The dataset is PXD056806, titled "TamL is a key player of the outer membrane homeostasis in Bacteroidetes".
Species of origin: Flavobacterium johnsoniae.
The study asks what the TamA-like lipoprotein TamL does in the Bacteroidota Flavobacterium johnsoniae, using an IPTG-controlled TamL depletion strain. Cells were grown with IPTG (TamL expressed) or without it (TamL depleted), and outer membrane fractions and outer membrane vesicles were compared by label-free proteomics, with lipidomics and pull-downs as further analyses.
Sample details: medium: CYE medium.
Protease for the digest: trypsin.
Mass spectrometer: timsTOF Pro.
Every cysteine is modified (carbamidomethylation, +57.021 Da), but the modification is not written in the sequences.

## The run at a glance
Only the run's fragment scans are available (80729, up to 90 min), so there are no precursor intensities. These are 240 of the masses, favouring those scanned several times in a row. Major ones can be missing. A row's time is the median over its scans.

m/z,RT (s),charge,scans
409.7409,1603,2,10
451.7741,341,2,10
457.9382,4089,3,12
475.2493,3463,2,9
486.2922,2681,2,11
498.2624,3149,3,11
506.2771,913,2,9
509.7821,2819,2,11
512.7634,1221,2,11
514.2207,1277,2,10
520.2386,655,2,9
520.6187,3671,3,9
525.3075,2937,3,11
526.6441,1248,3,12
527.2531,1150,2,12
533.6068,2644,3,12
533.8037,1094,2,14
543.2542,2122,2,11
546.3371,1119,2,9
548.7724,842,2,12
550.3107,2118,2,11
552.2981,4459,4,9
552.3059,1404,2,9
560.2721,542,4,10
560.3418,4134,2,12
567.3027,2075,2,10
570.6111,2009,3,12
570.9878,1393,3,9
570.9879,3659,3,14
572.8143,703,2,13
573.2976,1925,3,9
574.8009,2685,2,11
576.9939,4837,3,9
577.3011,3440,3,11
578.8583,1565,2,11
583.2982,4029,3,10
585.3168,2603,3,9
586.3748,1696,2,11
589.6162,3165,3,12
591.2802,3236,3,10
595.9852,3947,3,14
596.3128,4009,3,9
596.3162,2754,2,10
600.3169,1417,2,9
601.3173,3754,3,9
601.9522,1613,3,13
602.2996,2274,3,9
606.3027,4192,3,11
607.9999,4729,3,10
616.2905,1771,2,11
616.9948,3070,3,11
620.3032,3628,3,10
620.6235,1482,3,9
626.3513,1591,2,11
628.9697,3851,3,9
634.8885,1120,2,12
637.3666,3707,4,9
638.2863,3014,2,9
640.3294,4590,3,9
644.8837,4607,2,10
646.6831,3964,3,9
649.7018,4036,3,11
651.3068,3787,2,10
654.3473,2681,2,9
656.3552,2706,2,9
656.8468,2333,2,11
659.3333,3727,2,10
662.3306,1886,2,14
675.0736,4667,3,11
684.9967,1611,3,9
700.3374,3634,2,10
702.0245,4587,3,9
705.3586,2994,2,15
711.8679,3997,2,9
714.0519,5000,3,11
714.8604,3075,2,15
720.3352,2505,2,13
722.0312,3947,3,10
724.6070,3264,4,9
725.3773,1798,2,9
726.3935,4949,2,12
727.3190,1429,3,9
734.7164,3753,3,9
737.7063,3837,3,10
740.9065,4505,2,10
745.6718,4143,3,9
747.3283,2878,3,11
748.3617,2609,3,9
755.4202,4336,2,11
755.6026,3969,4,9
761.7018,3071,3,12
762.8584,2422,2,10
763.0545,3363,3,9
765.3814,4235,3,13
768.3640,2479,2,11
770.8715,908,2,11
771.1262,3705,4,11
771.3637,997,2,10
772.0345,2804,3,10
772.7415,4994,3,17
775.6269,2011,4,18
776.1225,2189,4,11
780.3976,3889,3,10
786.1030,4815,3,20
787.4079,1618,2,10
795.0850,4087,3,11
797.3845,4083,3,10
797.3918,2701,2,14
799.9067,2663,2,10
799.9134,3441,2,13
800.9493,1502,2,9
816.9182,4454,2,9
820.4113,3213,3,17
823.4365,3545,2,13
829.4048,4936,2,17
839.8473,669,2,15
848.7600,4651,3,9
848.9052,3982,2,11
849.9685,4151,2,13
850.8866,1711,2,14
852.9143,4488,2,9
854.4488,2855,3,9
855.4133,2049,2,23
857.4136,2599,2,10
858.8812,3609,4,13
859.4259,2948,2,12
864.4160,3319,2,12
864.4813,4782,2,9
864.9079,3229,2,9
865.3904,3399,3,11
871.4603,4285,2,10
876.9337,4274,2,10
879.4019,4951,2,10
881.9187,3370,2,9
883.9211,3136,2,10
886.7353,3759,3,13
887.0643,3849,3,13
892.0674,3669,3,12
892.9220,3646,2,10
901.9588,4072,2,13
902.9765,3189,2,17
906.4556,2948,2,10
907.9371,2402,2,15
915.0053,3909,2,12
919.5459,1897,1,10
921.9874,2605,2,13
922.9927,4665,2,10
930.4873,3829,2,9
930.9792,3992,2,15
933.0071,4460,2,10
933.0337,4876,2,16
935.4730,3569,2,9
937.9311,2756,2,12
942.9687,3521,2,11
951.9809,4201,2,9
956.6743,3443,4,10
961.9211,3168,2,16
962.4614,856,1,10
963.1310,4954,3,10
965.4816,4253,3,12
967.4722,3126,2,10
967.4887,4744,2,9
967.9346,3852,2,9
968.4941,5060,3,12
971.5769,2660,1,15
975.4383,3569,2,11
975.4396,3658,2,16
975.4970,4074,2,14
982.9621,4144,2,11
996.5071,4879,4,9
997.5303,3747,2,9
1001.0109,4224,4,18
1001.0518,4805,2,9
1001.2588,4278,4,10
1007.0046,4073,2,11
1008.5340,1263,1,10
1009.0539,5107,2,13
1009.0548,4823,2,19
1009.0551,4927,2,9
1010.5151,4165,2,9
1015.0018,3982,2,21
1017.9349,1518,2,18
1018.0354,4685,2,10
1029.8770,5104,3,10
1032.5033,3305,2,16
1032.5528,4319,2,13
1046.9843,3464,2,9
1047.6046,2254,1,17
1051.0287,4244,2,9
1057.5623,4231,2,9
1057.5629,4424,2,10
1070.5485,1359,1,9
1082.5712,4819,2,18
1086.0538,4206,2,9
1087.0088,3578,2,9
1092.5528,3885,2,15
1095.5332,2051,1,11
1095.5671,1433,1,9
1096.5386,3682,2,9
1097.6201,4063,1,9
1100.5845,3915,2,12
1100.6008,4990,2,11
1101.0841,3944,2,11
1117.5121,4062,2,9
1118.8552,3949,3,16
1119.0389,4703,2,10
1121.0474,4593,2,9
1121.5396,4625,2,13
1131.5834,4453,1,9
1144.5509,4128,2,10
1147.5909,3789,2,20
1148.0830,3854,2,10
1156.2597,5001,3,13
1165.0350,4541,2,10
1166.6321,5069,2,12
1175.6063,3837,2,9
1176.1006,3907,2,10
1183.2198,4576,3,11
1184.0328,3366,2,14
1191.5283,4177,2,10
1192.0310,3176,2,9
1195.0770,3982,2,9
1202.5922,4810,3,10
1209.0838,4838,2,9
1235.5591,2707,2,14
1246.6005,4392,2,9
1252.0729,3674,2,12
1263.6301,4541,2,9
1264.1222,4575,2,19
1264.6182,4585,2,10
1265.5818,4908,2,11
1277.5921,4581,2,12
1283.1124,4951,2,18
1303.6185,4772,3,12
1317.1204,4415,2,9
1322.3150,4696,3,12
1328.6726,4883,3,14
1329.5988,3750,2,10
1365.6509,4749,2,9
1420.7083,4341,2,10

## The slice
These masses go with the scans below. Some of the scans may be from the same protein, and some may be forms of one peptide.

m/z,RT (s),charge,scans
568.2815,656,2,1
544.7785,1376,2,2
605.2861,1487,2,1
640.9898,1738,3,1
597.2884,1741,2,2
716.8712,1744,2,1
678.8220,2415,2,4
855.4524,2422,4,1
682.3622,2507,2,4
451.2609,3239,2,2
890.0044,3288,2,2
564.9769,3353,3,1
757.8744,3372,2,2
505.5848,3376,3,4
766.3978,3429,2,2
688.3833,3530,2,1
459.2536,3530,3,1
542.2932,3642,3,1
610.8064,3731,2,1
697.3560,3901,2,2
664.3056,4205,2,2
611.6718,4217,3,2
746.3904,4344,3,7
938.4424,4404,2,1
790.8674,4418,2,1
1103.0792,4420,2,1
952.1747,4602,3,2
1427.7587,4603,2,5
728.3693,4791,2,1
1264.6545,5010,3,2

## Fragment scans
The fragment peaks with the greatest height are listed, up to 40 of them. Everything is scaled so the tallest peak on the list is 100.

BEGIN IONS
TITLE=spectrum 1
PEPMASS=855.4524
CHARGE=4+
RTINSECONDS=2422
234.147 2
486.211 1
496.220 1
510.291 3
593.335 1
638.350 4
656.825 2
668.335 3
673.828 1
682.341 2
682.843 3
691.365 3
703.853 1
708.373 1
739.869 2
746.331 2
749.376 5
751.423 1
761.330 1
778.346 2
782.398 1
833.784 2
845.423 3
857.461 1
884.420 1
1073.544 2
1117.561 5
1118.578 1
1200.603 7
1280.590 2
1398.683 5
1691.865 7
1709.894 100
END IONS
Sequence: none found

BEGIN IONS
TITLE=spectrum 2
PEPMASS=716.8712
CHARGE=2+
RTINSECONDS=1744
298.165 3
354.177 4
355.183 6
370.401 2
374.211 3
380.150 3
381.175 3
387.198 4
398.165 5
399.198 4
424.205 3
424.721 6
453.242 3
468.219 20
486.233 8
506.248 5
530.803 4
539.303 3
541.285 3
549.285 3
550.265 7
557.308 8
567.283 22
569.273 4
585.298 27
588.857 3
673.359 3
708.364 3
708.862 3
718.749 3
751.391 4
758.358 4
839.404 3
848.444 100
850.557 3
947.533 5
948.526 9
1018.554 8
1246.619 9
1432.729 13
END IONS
Sequence: SVGGNAVPTTSSISR
How sure: fairly high
From: Hypothetical lipoprotein (Fjoh_0405, A5FMX3)
Labelled peaks: y(7) (751.391) | y(8) (848.444) | y(8)^2 (424.721) | y(9) (947.533) | y(10) (1018.554) | y(13) (1246.619) | y(14)^2 (673.359) | b(6) (486.233) | b(7) (585.298) | b(5)-NH3 (398.165) | b(6)-H2O (468.219) | b(7)-H2O (567.283) | p-NH3^2 (708.364) | p (1432.729) | p-NH3^2 iso1 (708.862)

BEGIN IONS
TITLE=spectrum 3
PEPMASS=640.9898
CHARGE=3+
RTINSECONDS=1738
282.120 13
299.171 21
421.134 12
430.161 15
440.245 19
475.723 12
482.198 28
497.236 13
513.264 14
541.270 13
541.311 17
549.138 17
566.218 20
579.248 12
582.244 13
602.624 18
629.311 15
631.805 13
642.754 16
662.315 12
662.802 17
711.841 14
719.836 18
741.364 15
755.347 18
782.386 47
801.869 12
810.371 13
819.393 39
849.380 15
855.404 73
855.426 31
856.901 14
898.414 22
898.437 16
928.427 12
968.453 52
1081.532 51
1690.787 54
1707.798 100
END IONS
Sequence: VIAGAAN(deam)NQLADENVHGAR
How sure: low
Other contenders: VIAGAANN(deam)QLADENVHGAR [very low]; VIAGAANNQ(deam)LADENVHGAR [very low]
From: Leucine dehydrogenase (SAMN05444388_10660, A0A1M5PV76)
Labelled peaks (top candidate): y(4) (440.245) | y(7) (782.386) | y(9) (968.453) | y(10) (1081.532) | y(10)^2 (541.270) | y(12)^2 (662.315) | y(13)^2 (719.836) | y(14)^2 (755.347) | y(16)^2 (819.393) | y(9)-H2O^2 (475.723) | y(16)-H2O^2 (810.371) | y(17)-H2O (1690.787)

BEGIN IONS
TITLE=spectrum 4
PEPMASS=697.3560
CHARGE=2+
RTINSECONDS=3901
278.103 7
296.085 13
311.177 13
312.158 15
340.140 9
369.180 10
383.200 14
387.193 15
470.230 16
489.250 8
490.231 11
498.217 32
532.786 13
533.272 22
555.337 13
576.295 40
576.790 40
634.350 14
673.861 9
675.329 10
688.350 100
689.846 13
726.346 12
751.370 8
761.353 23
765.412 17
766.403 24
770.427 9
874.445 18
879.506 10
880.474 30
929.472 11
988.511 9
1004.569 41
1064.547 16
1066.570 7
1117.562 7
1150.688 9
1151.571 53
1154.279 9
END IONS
Sequence: EISGELMKDLMK
How sure: fairly high
From: 23S rRNA (Guanosine2251-2'-O)-methyltransferase (SAMN05444388_103396, A0A1M5LAI9)
Labelled peaks: y(5) (634.350) | y(6) (765.412) | y(6)^2 (383.200) | y(9) (1064.547) | y(9)^2 (532.786) | y(10) (1151.571) | y(10)^2 (576.295) | b(4) (387.193) | b(3)-H2O (312.158) | b(4)-H2O (369.180) | b(5)-H2O (498.217) | p-H2O^2 (688.350)

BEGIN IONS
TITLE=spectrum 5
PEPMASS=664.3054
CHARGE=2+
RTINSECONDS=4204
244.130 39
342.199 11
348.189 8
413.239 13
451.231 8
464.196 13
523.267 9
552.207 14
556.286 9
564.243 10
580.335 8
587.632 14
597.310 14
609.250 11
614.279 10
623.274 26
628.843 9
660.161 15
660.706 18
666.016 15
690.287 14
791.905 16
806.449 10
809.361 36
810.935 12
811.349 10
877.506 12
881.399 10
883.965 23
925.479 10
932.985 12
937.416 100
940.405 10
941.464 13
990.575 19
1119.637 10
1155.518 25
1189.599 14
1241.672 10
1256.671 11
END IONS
Sequence: TAAFGAWDAFDR
How sure: fairly high
From: Metalloenzyme superfamily protein (SAMN05444388_10637, A0A1M5PSH9)
Labelled peaks: y(5) (623.274) | y(6) (809.361) | y(8) (937.416) | y(10) (1155.518) | b(3) (244.130)

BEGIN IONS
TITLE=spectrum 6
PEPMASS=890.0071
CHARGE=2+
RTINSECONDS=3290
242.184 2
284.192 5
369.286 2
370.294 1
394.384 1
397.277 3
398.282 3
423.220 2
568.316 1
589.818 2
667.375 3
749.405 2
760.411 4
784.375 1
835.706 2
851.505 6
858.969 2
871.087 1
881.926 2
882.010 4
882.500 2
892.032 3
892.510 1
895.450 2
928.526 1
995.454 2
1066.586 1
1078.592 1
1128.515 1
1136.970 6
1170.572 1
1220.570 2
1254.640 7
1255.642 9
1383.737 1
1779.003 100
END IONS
Sequence: ALVLKPNDPETLNNLK
How sure: fairly high
From: BatE-like protein (Fjoh_0723, A5FM15)
Labelled peaks: y(8) (928.526) | y(11) (1254.640) | b(3) (284.192) | b(4) (397.277) | b(8) (851.505) | b(11)^2 (589.818) | b(14)^2 (760.411) | a(4) (369.286) | p (1779.003) | y(11) iso1 (1255.642)

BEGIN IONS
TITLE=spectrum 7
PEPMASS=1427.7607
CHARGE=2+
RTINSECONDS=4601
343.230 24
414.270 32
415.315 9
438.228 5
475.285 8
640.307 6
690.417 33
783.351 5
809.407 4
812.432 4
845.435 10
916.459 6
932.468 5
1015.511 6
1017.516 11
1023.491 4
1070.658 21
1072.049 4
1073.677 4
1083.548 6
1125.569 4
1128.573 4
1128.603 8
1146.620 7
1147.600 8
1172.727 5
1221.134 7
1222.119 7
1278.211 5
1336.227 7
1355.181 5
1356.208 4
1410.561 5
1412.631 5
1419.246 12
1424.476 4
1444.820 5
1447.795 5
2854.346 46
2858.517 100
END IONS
Sequence: LANTTSSGISTITYGDTTPALVYIAPVK
How sure: fairly high
From: Hypothetical lipoprotein (Fjoh_0405, A5FMX3)
Labelled peaks: y(3) (343.230) | y(4) (414.270) | y(6) (690.417) | y(10) (1070.658) | b(9) (845.435) | b(10) (932.468) | b(11)-H2O (1015.511) | p-NH3^2 (1419.246)

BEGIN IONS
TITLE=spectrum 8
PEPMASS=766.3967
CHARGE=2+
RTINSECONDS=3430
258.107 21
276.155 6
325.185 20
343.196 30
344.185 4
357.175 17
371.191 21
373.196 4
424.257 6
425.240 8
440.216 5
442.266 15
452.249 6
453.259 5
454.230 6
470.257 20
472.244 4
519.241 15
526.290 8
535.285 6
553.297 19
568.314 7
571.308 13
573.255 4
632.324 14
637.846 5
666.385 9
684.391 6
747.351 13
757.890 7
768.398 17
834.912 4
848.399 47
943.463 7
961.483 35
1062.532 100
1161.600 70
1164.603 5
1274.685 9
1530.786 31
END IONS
Sequence: EGAIVTITDINEEK
How sure: high
From: Leucine dehydrogenase (SAMN05444388_10660, A0A1M5PV76)
Labelled peaks: y(2) (276.155) | y(4) (519.241) | y(5) (632.324) | y(6) (747.351) | y(7) (848.399) | y(8) (961.483) | y(9) (1062.532) | y(10) (1161.600) | y(11) (1274.685) | y(11)^2 (637.846) | b(3) (258.107) | b(4) (371.191) | b(5) (470.257) | b(6) (571.308) | b(7) (684.391) | y(8)-H2O (943.463) | y(8)-H2O^2 (472.244) | b(5)-H2O (452.249) | b(6)-H2O (553.297) | b(7)-H2O (666.385) | a(4) (343.196) | a(5) (442.266) | int. INE (357.175)

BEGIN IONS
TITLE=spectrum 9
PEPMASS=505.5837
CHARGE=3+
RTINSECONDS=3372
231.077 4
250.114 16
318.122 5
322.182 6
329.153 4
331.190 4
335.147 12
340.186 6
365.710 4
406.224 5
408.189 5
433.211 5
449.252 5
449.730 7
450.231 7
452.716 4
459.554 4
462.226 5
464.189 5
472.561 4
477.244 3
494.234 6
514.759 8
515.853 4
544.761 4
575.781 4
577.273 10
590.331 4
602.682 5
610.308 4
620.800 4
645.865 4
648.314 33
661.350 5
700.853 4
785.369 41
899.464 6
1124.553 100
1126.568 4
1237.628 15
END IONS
Sequence: NYLPELHAIECR
How sure: high
From: Biotin carboxylase (SAMN05444388_111143, A0A1M5TIG9)
Labelled peaks: y(2) (335.147) | y(3) (464.189) | y(4) (577.273) | y(5) (648.314) | y(6) (785.369) | y(7)^2 (449.730) | y(9) (1124.553) | y(10) (1237.628) | y(11)^2 (700.853) | y(2)-NH3 (318.122) | y(10)-H2O^2 (610.308) | a(2) (250.114) | int. LPE (340.186) | int. PELH (477.244) | y(7)^2 iso1 (450.231)

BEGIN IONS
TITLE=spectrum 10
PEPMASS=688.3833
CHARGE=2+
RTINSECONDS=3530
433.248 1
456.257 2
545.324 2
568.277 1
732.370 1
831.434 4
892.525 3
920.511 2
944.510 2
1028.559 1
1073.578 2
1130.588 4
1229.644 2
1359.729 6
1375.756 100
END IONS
Sequence: RALDEFVIEGVK
How sure: high
From: Biotin carboxylase (SAMN05444388_111143, A0A1M5TIG9)
Labelled peaks: y(5) (545.324) | y(8) (920.511) | b(4) (456.257) | b(6) (732.370) | b(7) (831.434) | b(8) (944.510) | b(9) (1073.578) | b(10) (1130.588) | b(11) (1229.644) | b(5)-NH3 (568.277) | p (1375.756)

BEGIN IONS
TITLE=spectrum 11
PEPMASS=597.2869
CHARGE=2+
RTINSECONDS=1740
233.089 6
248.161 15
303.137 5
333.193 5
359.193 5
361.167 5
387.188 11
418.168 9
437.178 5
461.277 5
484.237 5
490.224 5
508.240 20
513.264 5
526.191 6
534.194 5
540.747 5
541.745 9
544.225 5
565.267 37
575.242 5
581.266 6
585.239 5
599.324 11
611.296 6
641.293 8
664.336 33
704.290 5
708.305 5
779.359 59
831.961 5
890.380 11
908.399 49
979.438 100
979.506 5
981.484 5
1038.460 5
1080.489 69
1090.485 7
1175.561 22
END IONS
Sequence: ITAEDVGMETK
How sure: high
From: Leucine dehydrogenase (SAMN05444388_10660, A0A1M5PV76)
Labelled peaks: y(2) (248.161) | y(4) (508.240) | y(5) (565.267) | y(6) (664.336) | y(7) (779.359) | y(8) (908.399) | y(9) (979.438) | y(9)^2 (490.224) | y(10) (1080.489) | y(10)^2 (540.747) | y(3)-H2O (359.193) | y(8)-H2O (890.380) | b(6)-H2O (611.296)

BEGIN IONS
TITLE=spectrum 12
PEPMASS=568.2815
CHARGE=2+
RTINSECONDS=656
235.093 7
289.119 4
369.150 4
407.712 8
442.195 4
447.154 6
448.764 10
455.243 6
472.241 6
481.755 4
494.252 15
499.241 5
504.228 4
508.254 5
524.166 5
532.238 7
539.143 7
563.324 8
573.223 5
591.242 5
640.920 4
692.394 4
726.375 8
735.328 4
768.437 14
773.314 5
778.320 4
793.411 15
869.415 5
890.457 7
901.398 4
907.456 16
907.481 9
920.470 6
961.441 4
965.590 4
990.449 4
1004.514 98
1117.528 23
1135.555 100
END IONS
Sequence: MPNTERPYK
How sure: high
From: Amino acid/polyamine/organocation transporter, APC superfamily (SAMN05444388_11329, A0A1M5U702)
Labelled peaks: y(4) (563.324) | y(6) (793.411) | y(7) (907.456) | y(8) (1004.514) | b(5) (573.223)

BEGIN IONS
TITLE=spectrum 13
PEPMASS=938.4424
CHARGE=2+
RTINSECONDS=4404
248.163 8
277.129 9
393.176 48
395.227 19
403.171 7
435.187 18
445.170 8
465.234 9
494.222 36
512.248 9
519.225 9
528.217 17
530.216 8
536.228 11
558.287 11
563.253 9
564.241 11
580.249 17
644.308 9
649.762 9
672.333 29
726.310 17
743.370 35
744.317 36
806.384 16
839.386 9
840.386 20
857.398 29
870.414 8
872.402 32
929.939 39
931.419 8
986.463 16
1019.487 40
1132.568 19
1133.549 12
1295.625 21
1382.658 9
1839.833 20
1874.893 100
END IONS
Sequence: TYQTSYLFEANYFTK
How sure: high
From: Hypothetical lipoprotein (Fjoh_2958, A5FFP7)
Labelled peaks: y(2) (248.163) | y(3) (395.227) | y(4) (558.287) | y(5) (672.333) | y(6) (743.370) | y(7) (872.402) | y(8) (1019.487) | y(9) (1132.568) | y(10) (1295.625) | y(11) (1382.658) | y(13)^2 (806.384) | b(3) (393.176) | b(4) (494.222) | b(6) (744.317) | b(7) (857.398) | b(6)-H2O (726.310) | b(7)-H2O (839.386) | b(8)-H2O (986.463) | p-NH3^2 (929.939) | int. TSYL (465.234)

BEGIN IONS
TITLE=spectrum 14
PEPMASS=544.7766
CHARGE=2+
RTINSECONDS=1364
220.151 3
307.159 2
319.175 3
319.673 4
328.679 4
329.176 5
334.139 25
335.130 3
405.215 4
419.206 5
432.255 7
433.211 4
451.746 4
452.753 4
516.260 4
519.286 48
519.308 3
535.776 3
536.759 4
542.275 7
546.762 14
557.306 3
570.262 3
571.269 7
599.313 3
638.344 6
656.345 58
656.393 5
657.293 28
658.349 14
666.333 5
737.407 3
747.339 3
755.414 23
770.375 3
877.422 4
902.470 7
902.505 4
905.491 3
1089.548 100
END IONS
Sequence: GEFVHSLSGR
How sure: high
From: Leucine dehydrogenase (SAMN05444388_10660, A0A1M5PV76)
Labelled peaks: y(3) (319.175) | y(4) (432.255) | y(5) (519.286) | y(6) (656.345) | y(6)^2 (328.679) | y(7) (755.414) | y(8) (902.470) | y(8)^2 (451.746) | y(9)^2 (516.260) | b(3) (334.139) | b(4) (433.211) | b(5) (570.262) | b(6) (657.293) | b(7) (770.375) | y(6)-H2O (638.344) | y(6)-H2O^2 (319.673) | y(7)-H2O (737.407) | p-H2O^2 (535.776)

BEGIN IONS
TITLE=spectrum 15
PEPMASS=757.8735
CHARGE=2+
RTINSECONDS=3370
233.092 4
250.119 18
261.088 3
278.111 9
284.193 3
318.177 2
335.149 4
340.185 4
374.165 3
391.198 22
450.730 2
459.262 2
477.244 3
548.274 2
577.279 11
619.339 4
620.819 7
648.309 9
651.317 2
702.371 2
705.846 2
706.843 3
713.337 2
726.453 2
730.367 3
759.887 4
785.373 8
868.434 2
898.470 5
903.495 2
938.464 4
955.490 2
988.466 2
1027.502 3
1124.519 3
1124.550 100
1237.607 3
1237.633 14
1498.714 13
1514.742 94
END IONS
The same neutral mass as scan 9, in a different charge state and at about the same time. Shared peaks include that scan's y(2), y(4), y(5), y(6), y(9) and y(10).
Sequence: NYLPELHAIECR
How sure: high
From: Biotin carboxylase (SAMN05444388_111143, A0A1M5TIG9)
Labelled peaks: y(2) (335.149) | y(4) (577.279) | y(5) (648.309) | y(6) (785.373) | y(7) (898.470) | y(8) (1027.502) | y(9) (1124.550) | y(10) (1237.633) | b(2) (278.111) | b(3) (391.198) | b(6) (730.367) | b(8) (938.464) | b(2)-NH3 (261.088) | b(3)-NH3 (374.165) | b(6)-NH3 (713.337) | a(2) (250.119) | p (1514.742) | int. LPE (340.185) | int. PELH (477.244)

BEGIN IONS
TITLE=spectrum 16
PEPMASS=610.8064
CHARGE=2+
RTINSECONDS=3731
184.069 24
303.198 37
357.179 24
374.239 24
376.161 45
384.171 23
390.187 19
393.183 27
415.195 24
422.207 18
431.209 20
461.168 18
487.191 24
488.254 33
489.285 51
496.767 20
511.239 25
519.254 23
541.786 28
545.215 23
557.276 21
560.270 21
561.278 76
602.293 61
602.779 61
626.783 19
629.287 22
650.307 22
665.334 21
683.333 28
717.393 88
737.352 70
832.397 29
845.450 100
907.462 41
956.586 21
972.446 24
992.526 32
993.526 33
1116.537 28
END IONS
Sequence: NNFQDLWVGK
How sure: high
From: Hypothetical lipoprotein (Fjoh_2958, A5FFP7)
Labelled peaks: y(3) (303.198) | y(4) (489.285) | y(6) (717.393) | y(7) (845.450) | y(8) (992.526) | y(8)^2 (496.767) | b(3) (376.161) | y(8)-NH3^2 (488.254) | b(4)-NH3 (487.191) | p-NH3^2 (602.293) | int. QDL (357.179) | int. DLW (415.195) | y(8) iso1 (993.526)

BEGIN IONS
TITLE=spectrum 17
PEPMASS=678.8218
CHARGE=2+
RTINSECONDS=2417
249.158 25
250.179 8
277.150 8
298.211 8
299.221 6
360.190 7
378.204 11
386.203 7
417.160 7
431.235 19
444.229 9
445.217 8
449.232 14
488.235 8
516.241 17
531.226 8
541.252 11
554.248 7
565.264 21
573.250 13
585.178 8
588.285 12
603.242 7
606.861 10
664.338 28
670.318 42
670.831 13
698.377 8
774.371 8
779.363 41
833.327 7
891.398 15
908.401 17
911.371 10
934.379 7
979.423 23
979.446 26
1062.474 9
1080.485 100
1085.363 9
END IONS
Relative to scan 11, this peptide measures about 163.07 Da heavier. Shared peaks include that scan's y(5), y(6), y(7), y(8), y(9) and y(10).
Sequence: YITAEDVGMETK
How sure: high
From: Leucine dehydrogenase (SAMN05444388_10660, A0A1M5PV76)
Labelled peaks: y(5) (565.264) | y(6) (664.338) | y(7) (779.363) | y(8) (908.401) | y(9) (979.446) | y(10) (1080.485) | b(2) (277.150) | b(3) (378.204) | b(4) (449.232) | y(10)-H2O (1062.474) | y(11)-H2O^2 (588.285) | b(3)-H2O (360.190) | b(4)-H2O (431.235) | b(7)-H2O (774.371) | a(2) (249.158) | p-NH3^2 (670.318) | int. TAED (417.160)

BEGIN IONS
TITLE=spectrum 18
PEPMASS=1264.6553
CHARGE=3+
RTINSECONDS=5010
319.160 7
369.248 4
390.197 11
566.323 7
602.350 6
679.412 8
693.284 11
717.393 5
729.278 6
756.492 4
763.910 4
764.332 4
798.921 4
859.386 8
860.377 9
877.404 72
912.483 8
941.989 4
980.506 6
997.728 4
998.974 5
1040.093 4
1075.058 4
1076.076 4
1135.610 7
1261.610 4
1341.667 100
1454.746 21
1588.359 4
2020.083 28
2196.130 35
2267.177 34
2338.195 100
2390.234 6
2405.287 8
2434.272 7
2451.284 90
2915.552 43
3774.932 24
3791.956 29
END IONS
Sequence: NDSGTFAALPLTLTNGAQPVNLAAIPYTTYGGLVAGDK
How sure: fairly high
From: Hypothetical lipoprotein (Fjoh_0405, A5FMX3)
Labelled peaks: y(3) (319.160) | y(4) (390.197) | y(6) (602.350) | y(10) (980.506) | y(13) (1341.667) | y(14) (1454.746) | y(16)^2 (798.921) | y(18)^2 (912.483) | y(20) (2020.083) | y(24) (2390.234) | y(29) (2915.552) | b(7) (693.284) | b(8) (764.332) | b(9) (877.404) | b(22) (2196.130) | b(23) (2267.177) | b(24) (2338.195) | b(25) (2451.284) | b(9)-H2O (859.386) | b(9)-NH3 (860.377) | b(25)-NH3 (2434.272) | p (3791.956) | int. LAAI (369.248)

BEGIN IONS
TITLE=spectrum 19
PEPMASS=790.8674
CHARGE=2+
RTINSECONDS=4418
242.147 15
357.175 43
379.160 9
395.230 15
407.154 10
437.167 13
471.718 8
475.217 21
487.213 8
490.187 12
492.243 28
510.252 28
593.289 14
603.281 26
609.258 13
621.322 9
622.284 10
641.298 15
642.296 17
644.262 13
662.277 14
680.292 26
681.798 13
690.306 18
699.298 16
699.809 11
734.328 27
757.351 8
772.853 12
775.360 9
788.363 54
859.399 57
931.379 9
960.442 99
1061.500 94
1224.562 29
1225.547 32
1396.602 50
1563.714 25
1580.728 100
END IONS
Sequence: IAGDYTTAFMDTFK
How sure: high
From: Biotin carboxylase (SAMN05444388_111143, A0A1M5TIG9)
Labelled peaks: y(3) (395.230) | y(4) (510.252) | y(5) (641.298) | y(6) (788.363) | y(7) (859.399) | y(8) (960.442) | y(9) (1061.500) | y(10) (1224.562) | y(12) (1396.602) | y(13)^2 (734.328) | b(3) (242.147) | b(4) (357.175) | y(4)-H2O (492.243) | y(8)-H2O^2 (471.718) | y(12)-NH3^2 (690.306) | b(6)-H2O (603.281) | b(8)-H2O (775.360) | p (1580.728) | int. AGDY (407.154) | int. GDYT (437.167)

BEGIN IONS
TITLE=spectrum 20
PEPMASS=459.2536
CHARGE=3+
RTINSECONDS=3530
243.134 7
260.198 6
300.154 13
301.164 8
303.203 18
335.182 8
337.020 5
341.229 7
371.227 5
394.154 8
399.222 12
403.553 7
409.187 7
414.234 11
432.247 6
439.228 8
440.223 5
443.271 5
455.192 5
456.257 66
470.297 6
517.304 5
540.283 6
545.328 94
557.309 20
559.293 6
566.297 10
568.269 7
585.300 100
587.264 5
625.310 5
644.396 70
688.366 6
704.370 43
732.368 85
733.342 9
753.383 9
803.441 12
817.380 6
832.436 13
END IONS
Same neutral mass as scan 10, at another charge and at about the same time. Recurring here: scan 10's b(4), b(6) and y(5).
Sequence: RALDEFVIEGVK
How sure: fairly high
From: Biotin carboxylase (SAMN05444388_111143, A0A1M5TIG9)
Labelled peaks: y(3) (303.203) | y(4) (432.247) | y(5) (545.328) | y(6) (644.396) | b(3) (341.229) | b(4) (456.257) | b(5) (585.300) | b(6) (732.368) | y(4)-H2O (414.234) | y(10)-NH3^2 (566.297) | b(4)-NH3 (439.228) | b(5)-NH3 (568.269) | a(6) (704.370) | int. IE (243.134) | int. ALD (300.154) | int. VIEG (399.222)

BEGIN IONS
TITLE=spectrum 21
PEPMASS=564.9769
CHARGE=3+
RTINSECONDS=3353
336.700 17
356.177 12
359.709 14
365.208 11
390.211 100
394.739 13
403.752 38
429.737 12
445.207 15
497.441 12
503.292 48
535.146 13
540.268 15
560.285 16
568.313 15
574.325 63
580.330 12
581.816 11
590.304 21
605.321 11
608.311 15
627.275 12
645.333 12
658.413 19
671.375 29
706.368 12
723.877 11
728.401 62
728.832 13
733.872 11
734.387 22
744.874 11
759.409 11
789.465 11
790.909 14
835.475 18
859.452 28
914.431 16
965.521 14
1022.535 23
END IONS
Sequence: IIGIHNSVMGPALGGTR
How sure: fairly high
From: Leucine dehydrogenase (SAMN05444388_10660, A0A1M5PV76)
Labelled peaks: y(4) (390.211) | y(5) (503.292) | y(6) (574.325) | y(7) (671.375) | y(8) (728.401) | y(9) (859.452) | y(15)^2 (733.872) | b(9) (965.521) | b(10) (1022.535)

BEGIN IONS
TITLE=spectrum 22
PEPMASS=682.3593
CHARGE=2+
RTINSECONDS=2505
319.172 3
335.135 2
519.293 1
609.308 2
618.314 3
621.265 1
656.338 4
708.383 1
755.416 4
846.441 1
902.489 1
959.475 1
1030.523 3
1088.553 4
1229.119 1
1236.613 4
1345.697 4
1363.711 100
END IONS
Compared with scan 14, the neutral mass is about 275.17 Da heavier. Recurring here: scan 14's y(3), y(5), y(6), y(7) and y(8). Shifted by that mass: scan 14's b(3) to 609.308 (b(5) here), b(4) to 708.383 (b(6) here).
Sequence: KFGEFVHSLSGR
How sure: high
From: Leucine dehydrogenase (SAMN05444388_10660, A0A1M5PV76)
Labelled peaks: y(3) (319.172) | y(5) (519.293) | y(6) (656.338) | y(7) (755.416) | y(8) (902.489) | y(10) (1088.553) | y(11)^2 (618.314) | b(5) (609.308) | b(6) (708.383) | p (1363.711)

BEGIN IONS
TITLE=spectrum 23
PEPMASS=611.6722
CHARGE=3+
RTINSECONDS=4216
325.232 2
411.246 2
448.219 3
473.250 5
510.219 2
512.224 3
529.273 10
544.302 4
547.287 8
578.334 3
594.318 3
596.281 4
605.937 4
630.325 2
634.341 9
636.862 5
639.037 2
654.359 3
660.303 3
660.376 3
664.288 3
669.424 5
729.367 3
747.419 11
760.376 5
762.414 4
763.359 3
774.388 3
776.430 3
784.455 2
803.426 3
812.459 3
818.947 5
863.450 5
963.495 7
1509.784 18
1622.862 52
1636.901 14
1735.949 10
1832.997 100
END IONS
Sequence: PIIFGDKVTDLTLSEGK
How sure: medium
From: Hypothetical lipoprotein (Fjoh_0405, A5FMX3), if the peptide is right
Labelled peaks: y(6) (634.341) | y(7) (747.419) | y(9) (963.495) | y(14) (1509.784) | y(15) (1622.862) | y(16) (1735.949) | y(9)-H2O^2 (473.250) | y(15)-NH3^2 (803.426) | p (1832.997) | int. FGDK (448.219)

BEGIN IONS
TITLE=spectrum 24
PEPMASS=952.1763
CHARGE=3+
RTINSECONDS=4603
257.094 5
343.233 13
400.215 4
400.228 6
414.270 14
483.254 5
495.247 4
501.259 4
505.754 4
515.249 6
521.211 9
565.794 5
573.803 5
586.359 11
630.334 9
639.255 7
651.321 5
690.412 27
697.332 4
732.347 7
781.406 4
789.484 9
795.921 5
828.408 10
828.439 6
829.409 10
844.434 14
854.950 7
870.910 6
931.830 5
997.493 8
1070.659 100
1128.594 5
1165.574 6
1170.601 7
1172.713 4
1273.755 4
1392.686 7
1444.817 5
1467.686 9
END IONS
The same neutral mass as scan 7, at another charge and at about the same time. The peaks in common include scan 7's y(3), y(4), y(6) and y(10).
Sequence: LANTTSSGISTITYGDTTPALVYIAPVK
How sure: fairly high
From: Hypothetical lipoprotein (Fjoh_0405, A5FMX3)
Labelled peaks: y(3) (343.233) | y(4) (414.270) | y(6) (690.412) | y(7) (789.484) | y(10) (1070.659) | y(11)^2 (586.359) | y(14) (1444.817) | y(16)^2 (854.950) | b(4) (400.215) | b(5) (501.259) | b(8) (732.347) | y(15)-NH3^2 (795.921) | b(5)-H2O (483.254) | b(9)-NH3 (828.408) | b(12)-H2O (1128.594) | b(14)-H2O (1392.686) | b(9)-NH3 iso1 (829.409)

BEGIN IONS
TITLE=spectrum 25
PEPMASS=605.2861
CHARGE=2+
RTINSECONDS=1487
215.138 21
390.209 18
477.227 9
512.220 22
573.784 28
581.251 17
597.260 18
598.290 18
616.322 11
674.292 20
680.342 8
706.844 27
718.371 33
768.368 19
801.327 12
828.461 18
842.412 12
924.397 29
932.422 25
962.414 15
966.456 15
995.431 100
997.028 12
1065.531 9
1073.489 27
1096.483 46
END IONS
Against scan 11, this peptide measures about 16.00 Da heavier. Moved by the same mass: scan 11's y(8) to 924.397, y(9) to 995.431, y(10) to 1096.483.
Sequence: ITAEDVGM(ox)ETK
How sure: high
From: Leucine dehydrogenase (SAMN05444388_10660, A0A1M5PV76)
Labelled peaks: y(5) (581.251) | y(8) (924.397) | y(9) (995.431) | y(10) (1096.483) | b(2) (215.138) | b(9) (962.414)

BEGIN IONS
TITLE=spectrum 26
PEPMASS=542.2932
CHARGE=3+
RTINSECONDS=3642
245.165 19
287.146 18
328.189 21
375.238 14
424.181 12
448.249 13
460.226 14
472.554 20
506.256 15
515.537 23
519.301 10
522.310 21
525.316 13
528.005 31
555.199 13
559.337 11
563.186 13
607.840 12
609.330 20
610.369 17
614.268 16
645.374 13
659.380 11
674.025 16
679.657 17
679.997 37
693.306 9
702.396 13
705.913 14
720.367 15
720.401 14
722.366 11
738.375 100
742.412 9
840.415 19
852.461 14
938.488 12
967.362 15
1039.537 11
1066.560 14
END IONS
Sequence: KPVFSQSLESFTVR
How sure: fairly high
From: Histidine kinase (SAMN05444388_104356, A0A1M5MYL3)
Labelled peaks: y(3) (375.238) | y(4) (522.310) | y(5) (609.330) | y(6) (738.375) | y(8) (938.488) | y(9) (1066.560) | y(6)-H2O (720.367)

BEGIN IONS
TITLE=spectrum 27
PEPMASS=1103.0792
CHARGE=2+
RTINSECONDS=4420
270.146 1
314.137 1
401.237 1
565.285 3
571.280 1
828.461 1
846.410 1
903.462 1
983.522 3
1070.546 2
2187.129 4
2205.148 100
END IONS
Sequence: TVLSLQTQTYSPHALWGFR
How sure: fairly high
From: Hypothetical lipoprotein (Fjoh_2958, A5FFP7)
Labelled peaks: y(4) (565.285) | y(8) (983.522) | y(9) (1070.546) | y(14)^2 (846.410) | b(4) (401.237)

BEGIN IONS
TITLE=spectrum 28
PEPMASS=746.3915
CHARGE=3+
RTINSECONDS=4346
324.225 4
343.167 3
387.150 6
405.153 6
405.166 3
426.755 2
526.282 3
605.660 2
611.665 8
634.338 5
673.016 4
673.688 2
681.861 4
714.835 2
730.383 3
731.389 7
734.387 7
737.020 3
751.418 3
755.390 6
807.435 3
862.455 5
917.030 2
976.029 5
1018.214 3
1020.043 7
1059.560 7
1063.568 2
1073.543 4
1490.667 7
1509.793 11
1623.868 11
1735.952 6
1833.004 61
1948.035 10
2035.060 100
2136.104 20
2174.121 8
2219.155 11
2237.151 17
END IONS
Sequence: TTSDPIIFGDKVTDLTLSEGK
How sure: fairly high
From: Hypothetical lipoprotein (Fjoh_0405, A5FMX3)
Labelled peaks: y(6) (634.338) | y(8) (862.455) | y(13)^2 (681.861) | y(14) (1509.793) | y(14)^2 (755.390) | y(16) (1735.952) | y(17) (1833.004) | y(18) (1948.035) | y(19) (2035.060) | y(20) (2136.104) | b(4) (405.166) | y(20)-H2O^2 (1059.560) | b(4)-H2O (387.150) | p (2237.151)

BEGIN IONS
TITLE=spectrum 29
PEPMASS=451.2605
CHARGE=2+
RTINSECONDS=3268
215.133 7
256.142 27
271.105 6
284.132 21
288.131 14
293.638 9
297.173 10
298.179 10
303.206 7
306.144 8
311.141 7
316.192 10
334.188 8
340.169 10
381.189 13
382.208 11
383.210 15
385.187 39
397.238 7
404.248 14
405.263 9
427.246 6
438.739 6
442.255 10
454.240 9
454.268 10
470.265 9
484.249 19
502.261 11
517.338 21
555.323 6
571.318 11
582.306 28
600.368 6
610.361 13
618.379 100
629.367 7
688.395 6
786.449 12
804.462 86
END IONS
Sequence: PWTLTVGK
How sure: high
From: Hypothetical lipoprotein (Fjoh_0405, A5FMX3)
Labelled peaks: y(3) (303.206) | y(4) (404.248) | y(5) (517.338) | y(6) (618.379) | y(7) (804.462) | b(3) (385.187) | y(6)-H2O (600.368) | y(7)-H2O (786.449) | a(2) (256.142) | p-H2O^2 (442.255)

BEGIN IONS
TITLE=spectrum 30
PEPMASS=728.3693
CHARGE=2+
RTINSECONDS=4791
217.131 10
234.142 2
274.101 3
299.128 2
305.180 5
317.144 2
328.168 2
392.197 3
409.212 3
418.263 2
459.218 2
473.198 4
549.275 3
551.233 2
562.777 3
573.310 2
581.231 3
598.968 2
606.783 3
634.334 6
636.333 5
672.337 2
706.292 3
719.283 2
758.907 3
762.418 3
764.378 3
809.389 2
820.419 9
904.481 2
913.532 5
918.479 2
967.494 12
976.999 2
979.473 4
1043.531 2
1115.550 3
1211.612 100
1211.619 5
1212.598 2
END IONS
Sequence: IMPFFWSEIASK
How sure: high
From: Metalloenzyme superfamily protein (SAMN05444388_10637, A0A1M5PSH9)
Labelled peaks: y(2) (234.142) | y(3) (305.180) | y(4) (418.263) | y(6) (634.334) | y(7) (820.419) | y(8) (967.494) | y(10) (1211.612) | b(5) (636.333) | y(9)-NH3^2 (549.275) | int. PFF (392.197)

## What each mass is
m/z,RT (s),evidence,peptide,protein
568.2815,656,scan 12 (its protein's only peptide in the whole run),MPNTERPYK,"Amino acid/polyamine/organocation transporter, APC superfamily (A0A1M5U702) (rests on one peptide)"
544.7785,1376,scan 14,GEFVHSLSGR,Leucine dehydrogenase (A0A1M5PV76)
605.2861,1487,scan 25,ITAEDVGM(ox)ETK,Leucine dehydrogenase (A0A1M5PV76)
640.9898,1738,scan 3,VIAGAAN(deam)NQLADENVHGAR (site uncertain),Leucine dehydrogenase (A0A1M5PV76)
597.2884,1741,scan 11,ITAEDVGMETK,Leucine dehydrogenase (A0A1M5PV76)
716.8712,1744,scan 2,SVGGNAVPTTSSISR,Hypothetical lipoprotein (A5FMX3)
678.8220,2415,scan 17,YITAEDVGMETK,Leucine dehydrogenase (A0A1M5PV76)
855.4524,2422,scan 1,unlabelled,-
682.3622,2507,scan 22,KFGEFVHSLSGR,Leucine dehydrogenase (A0A1M5PV76)
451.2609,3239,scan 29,PWTLTVGK,Hypothetical lipoprotein (A5FMX3)
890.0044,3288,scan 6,ALVLKPNDPETLNNLK,BatE-like protein (A5FM15)
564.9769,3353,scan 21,IIGIHNSVMGPALGGTR,Leucine dehydrogenase (A0A1M5PV76)
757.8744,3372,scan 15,NYLPELHAIECR,Biotin carboxylase (A0A1M5TIG9)
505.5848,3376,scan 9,NYLPELHAIECR,Biotin carboxylase (A0A1M5TIG9)
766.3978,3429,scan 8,EGAIVTITDINEEK,Leucine dehydrogenase (A0A1M5PV76)
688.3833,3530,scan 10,RALDEFVIEGVK,Biotin carboxylase (A0A1M5TIG9)
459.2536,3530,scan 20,RALDEFVIEGVK,Biotin carboxylase (A0A1M5TIG9)
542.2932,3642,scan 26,KPVFSQSLESFTVR,Histidine kinase (A0A1M5MYL3)
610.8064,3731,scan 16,NNFQDLWVGK,Hypothetical lipoprotein (A5FFP7)
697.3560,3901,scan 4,EISGELMKDLMK,23S rRNA (Guanosine2251-2'-O)-methyltransferase (A0A1M5LAI9)
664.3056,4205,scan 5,TAAFGAWDAFDR,Metalloenzyme superfamily protein (A0A1M5PSH9)
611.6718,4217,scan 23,PIIFGDKVTDLTLSEGK (uncertain),"Hypothetical lipoprotein (A5FMX3), if the peptide is right"
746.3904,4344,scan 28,TTSDPIIFGDKVTDLTLSEGK,Hypothetical lipoprotein (A5FMX3)
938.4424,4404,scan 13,TYQTSYLFEANYFTK,Hypothetical lipoprotein (A5FFP7)
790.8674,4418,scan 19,IAGDYTTAFMDTFK,Biotin carboxylase (A0A1M5TIG9)
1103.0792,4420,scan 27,TVLSLQTQTYSPHALWGFR,Hypothetical lipoprotein (A5FFP7)
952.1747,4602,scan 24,LANTTSSGISTITYGDTTPALVYIAPVK,Hypothetical lipoprotein (A5FMX3)
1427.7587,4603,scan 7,LANTTSSGISTITYGDTTPALVYIAPVK,Hypothetical lipoprotein (A5FMX3)
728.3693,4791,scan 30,IMPFFWSEIASK,Metalloenzyme superfamily protein (A0A1M5PSH9)
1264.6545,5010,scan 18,NDSGTFAALPLTLTNGAQPVNLAAIPYTTYGGLVAGDK,Hypothetical lipoprotein (A5FMX3)

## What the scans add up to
- Scans 2, 7, 18, 24, 28 and 29: 5 peptides of Hypothetical lipoprotein (Fjoh_0405, A5FMX3). These scans cover residues 31-45, 76-96, 144-151, 164-191 and 207-244 of its 272 residues. Scan 23 may belong here too.
- Scans 3, 8, 11, 14, 17, 21, 22 and 25: 7 peptides of Leucine dehydrogenase (SAMN05444388_10660, A0A1M5PV76). These scans cover residues 67-83, 137-160, 234-247 and 294-312 of its 393 residues.
- Scans 5 and 30: 2 peptides of Metalloenzyme superfamily protein (SAMN05444388_10637, A0A1M5PSH9). These scans cover residues 75-86 and 151-162 of its 361 residues.
- Scans 9, 10, 15, 19 and 20: 3 peptides of Biotin carboxylase (SAMN05444388_111143, A0A1M5TIG9). These scans cover residues 325-336, 403-414 and 430-443 of its 448 residues.
- Scans 13, 16 and 27: 3 peptides of Hypothetical lipoprotein (Fjoh_2958, A5FFP7). These scans cover residues 303-312, 437-451 and 503-521 of its 609 residues.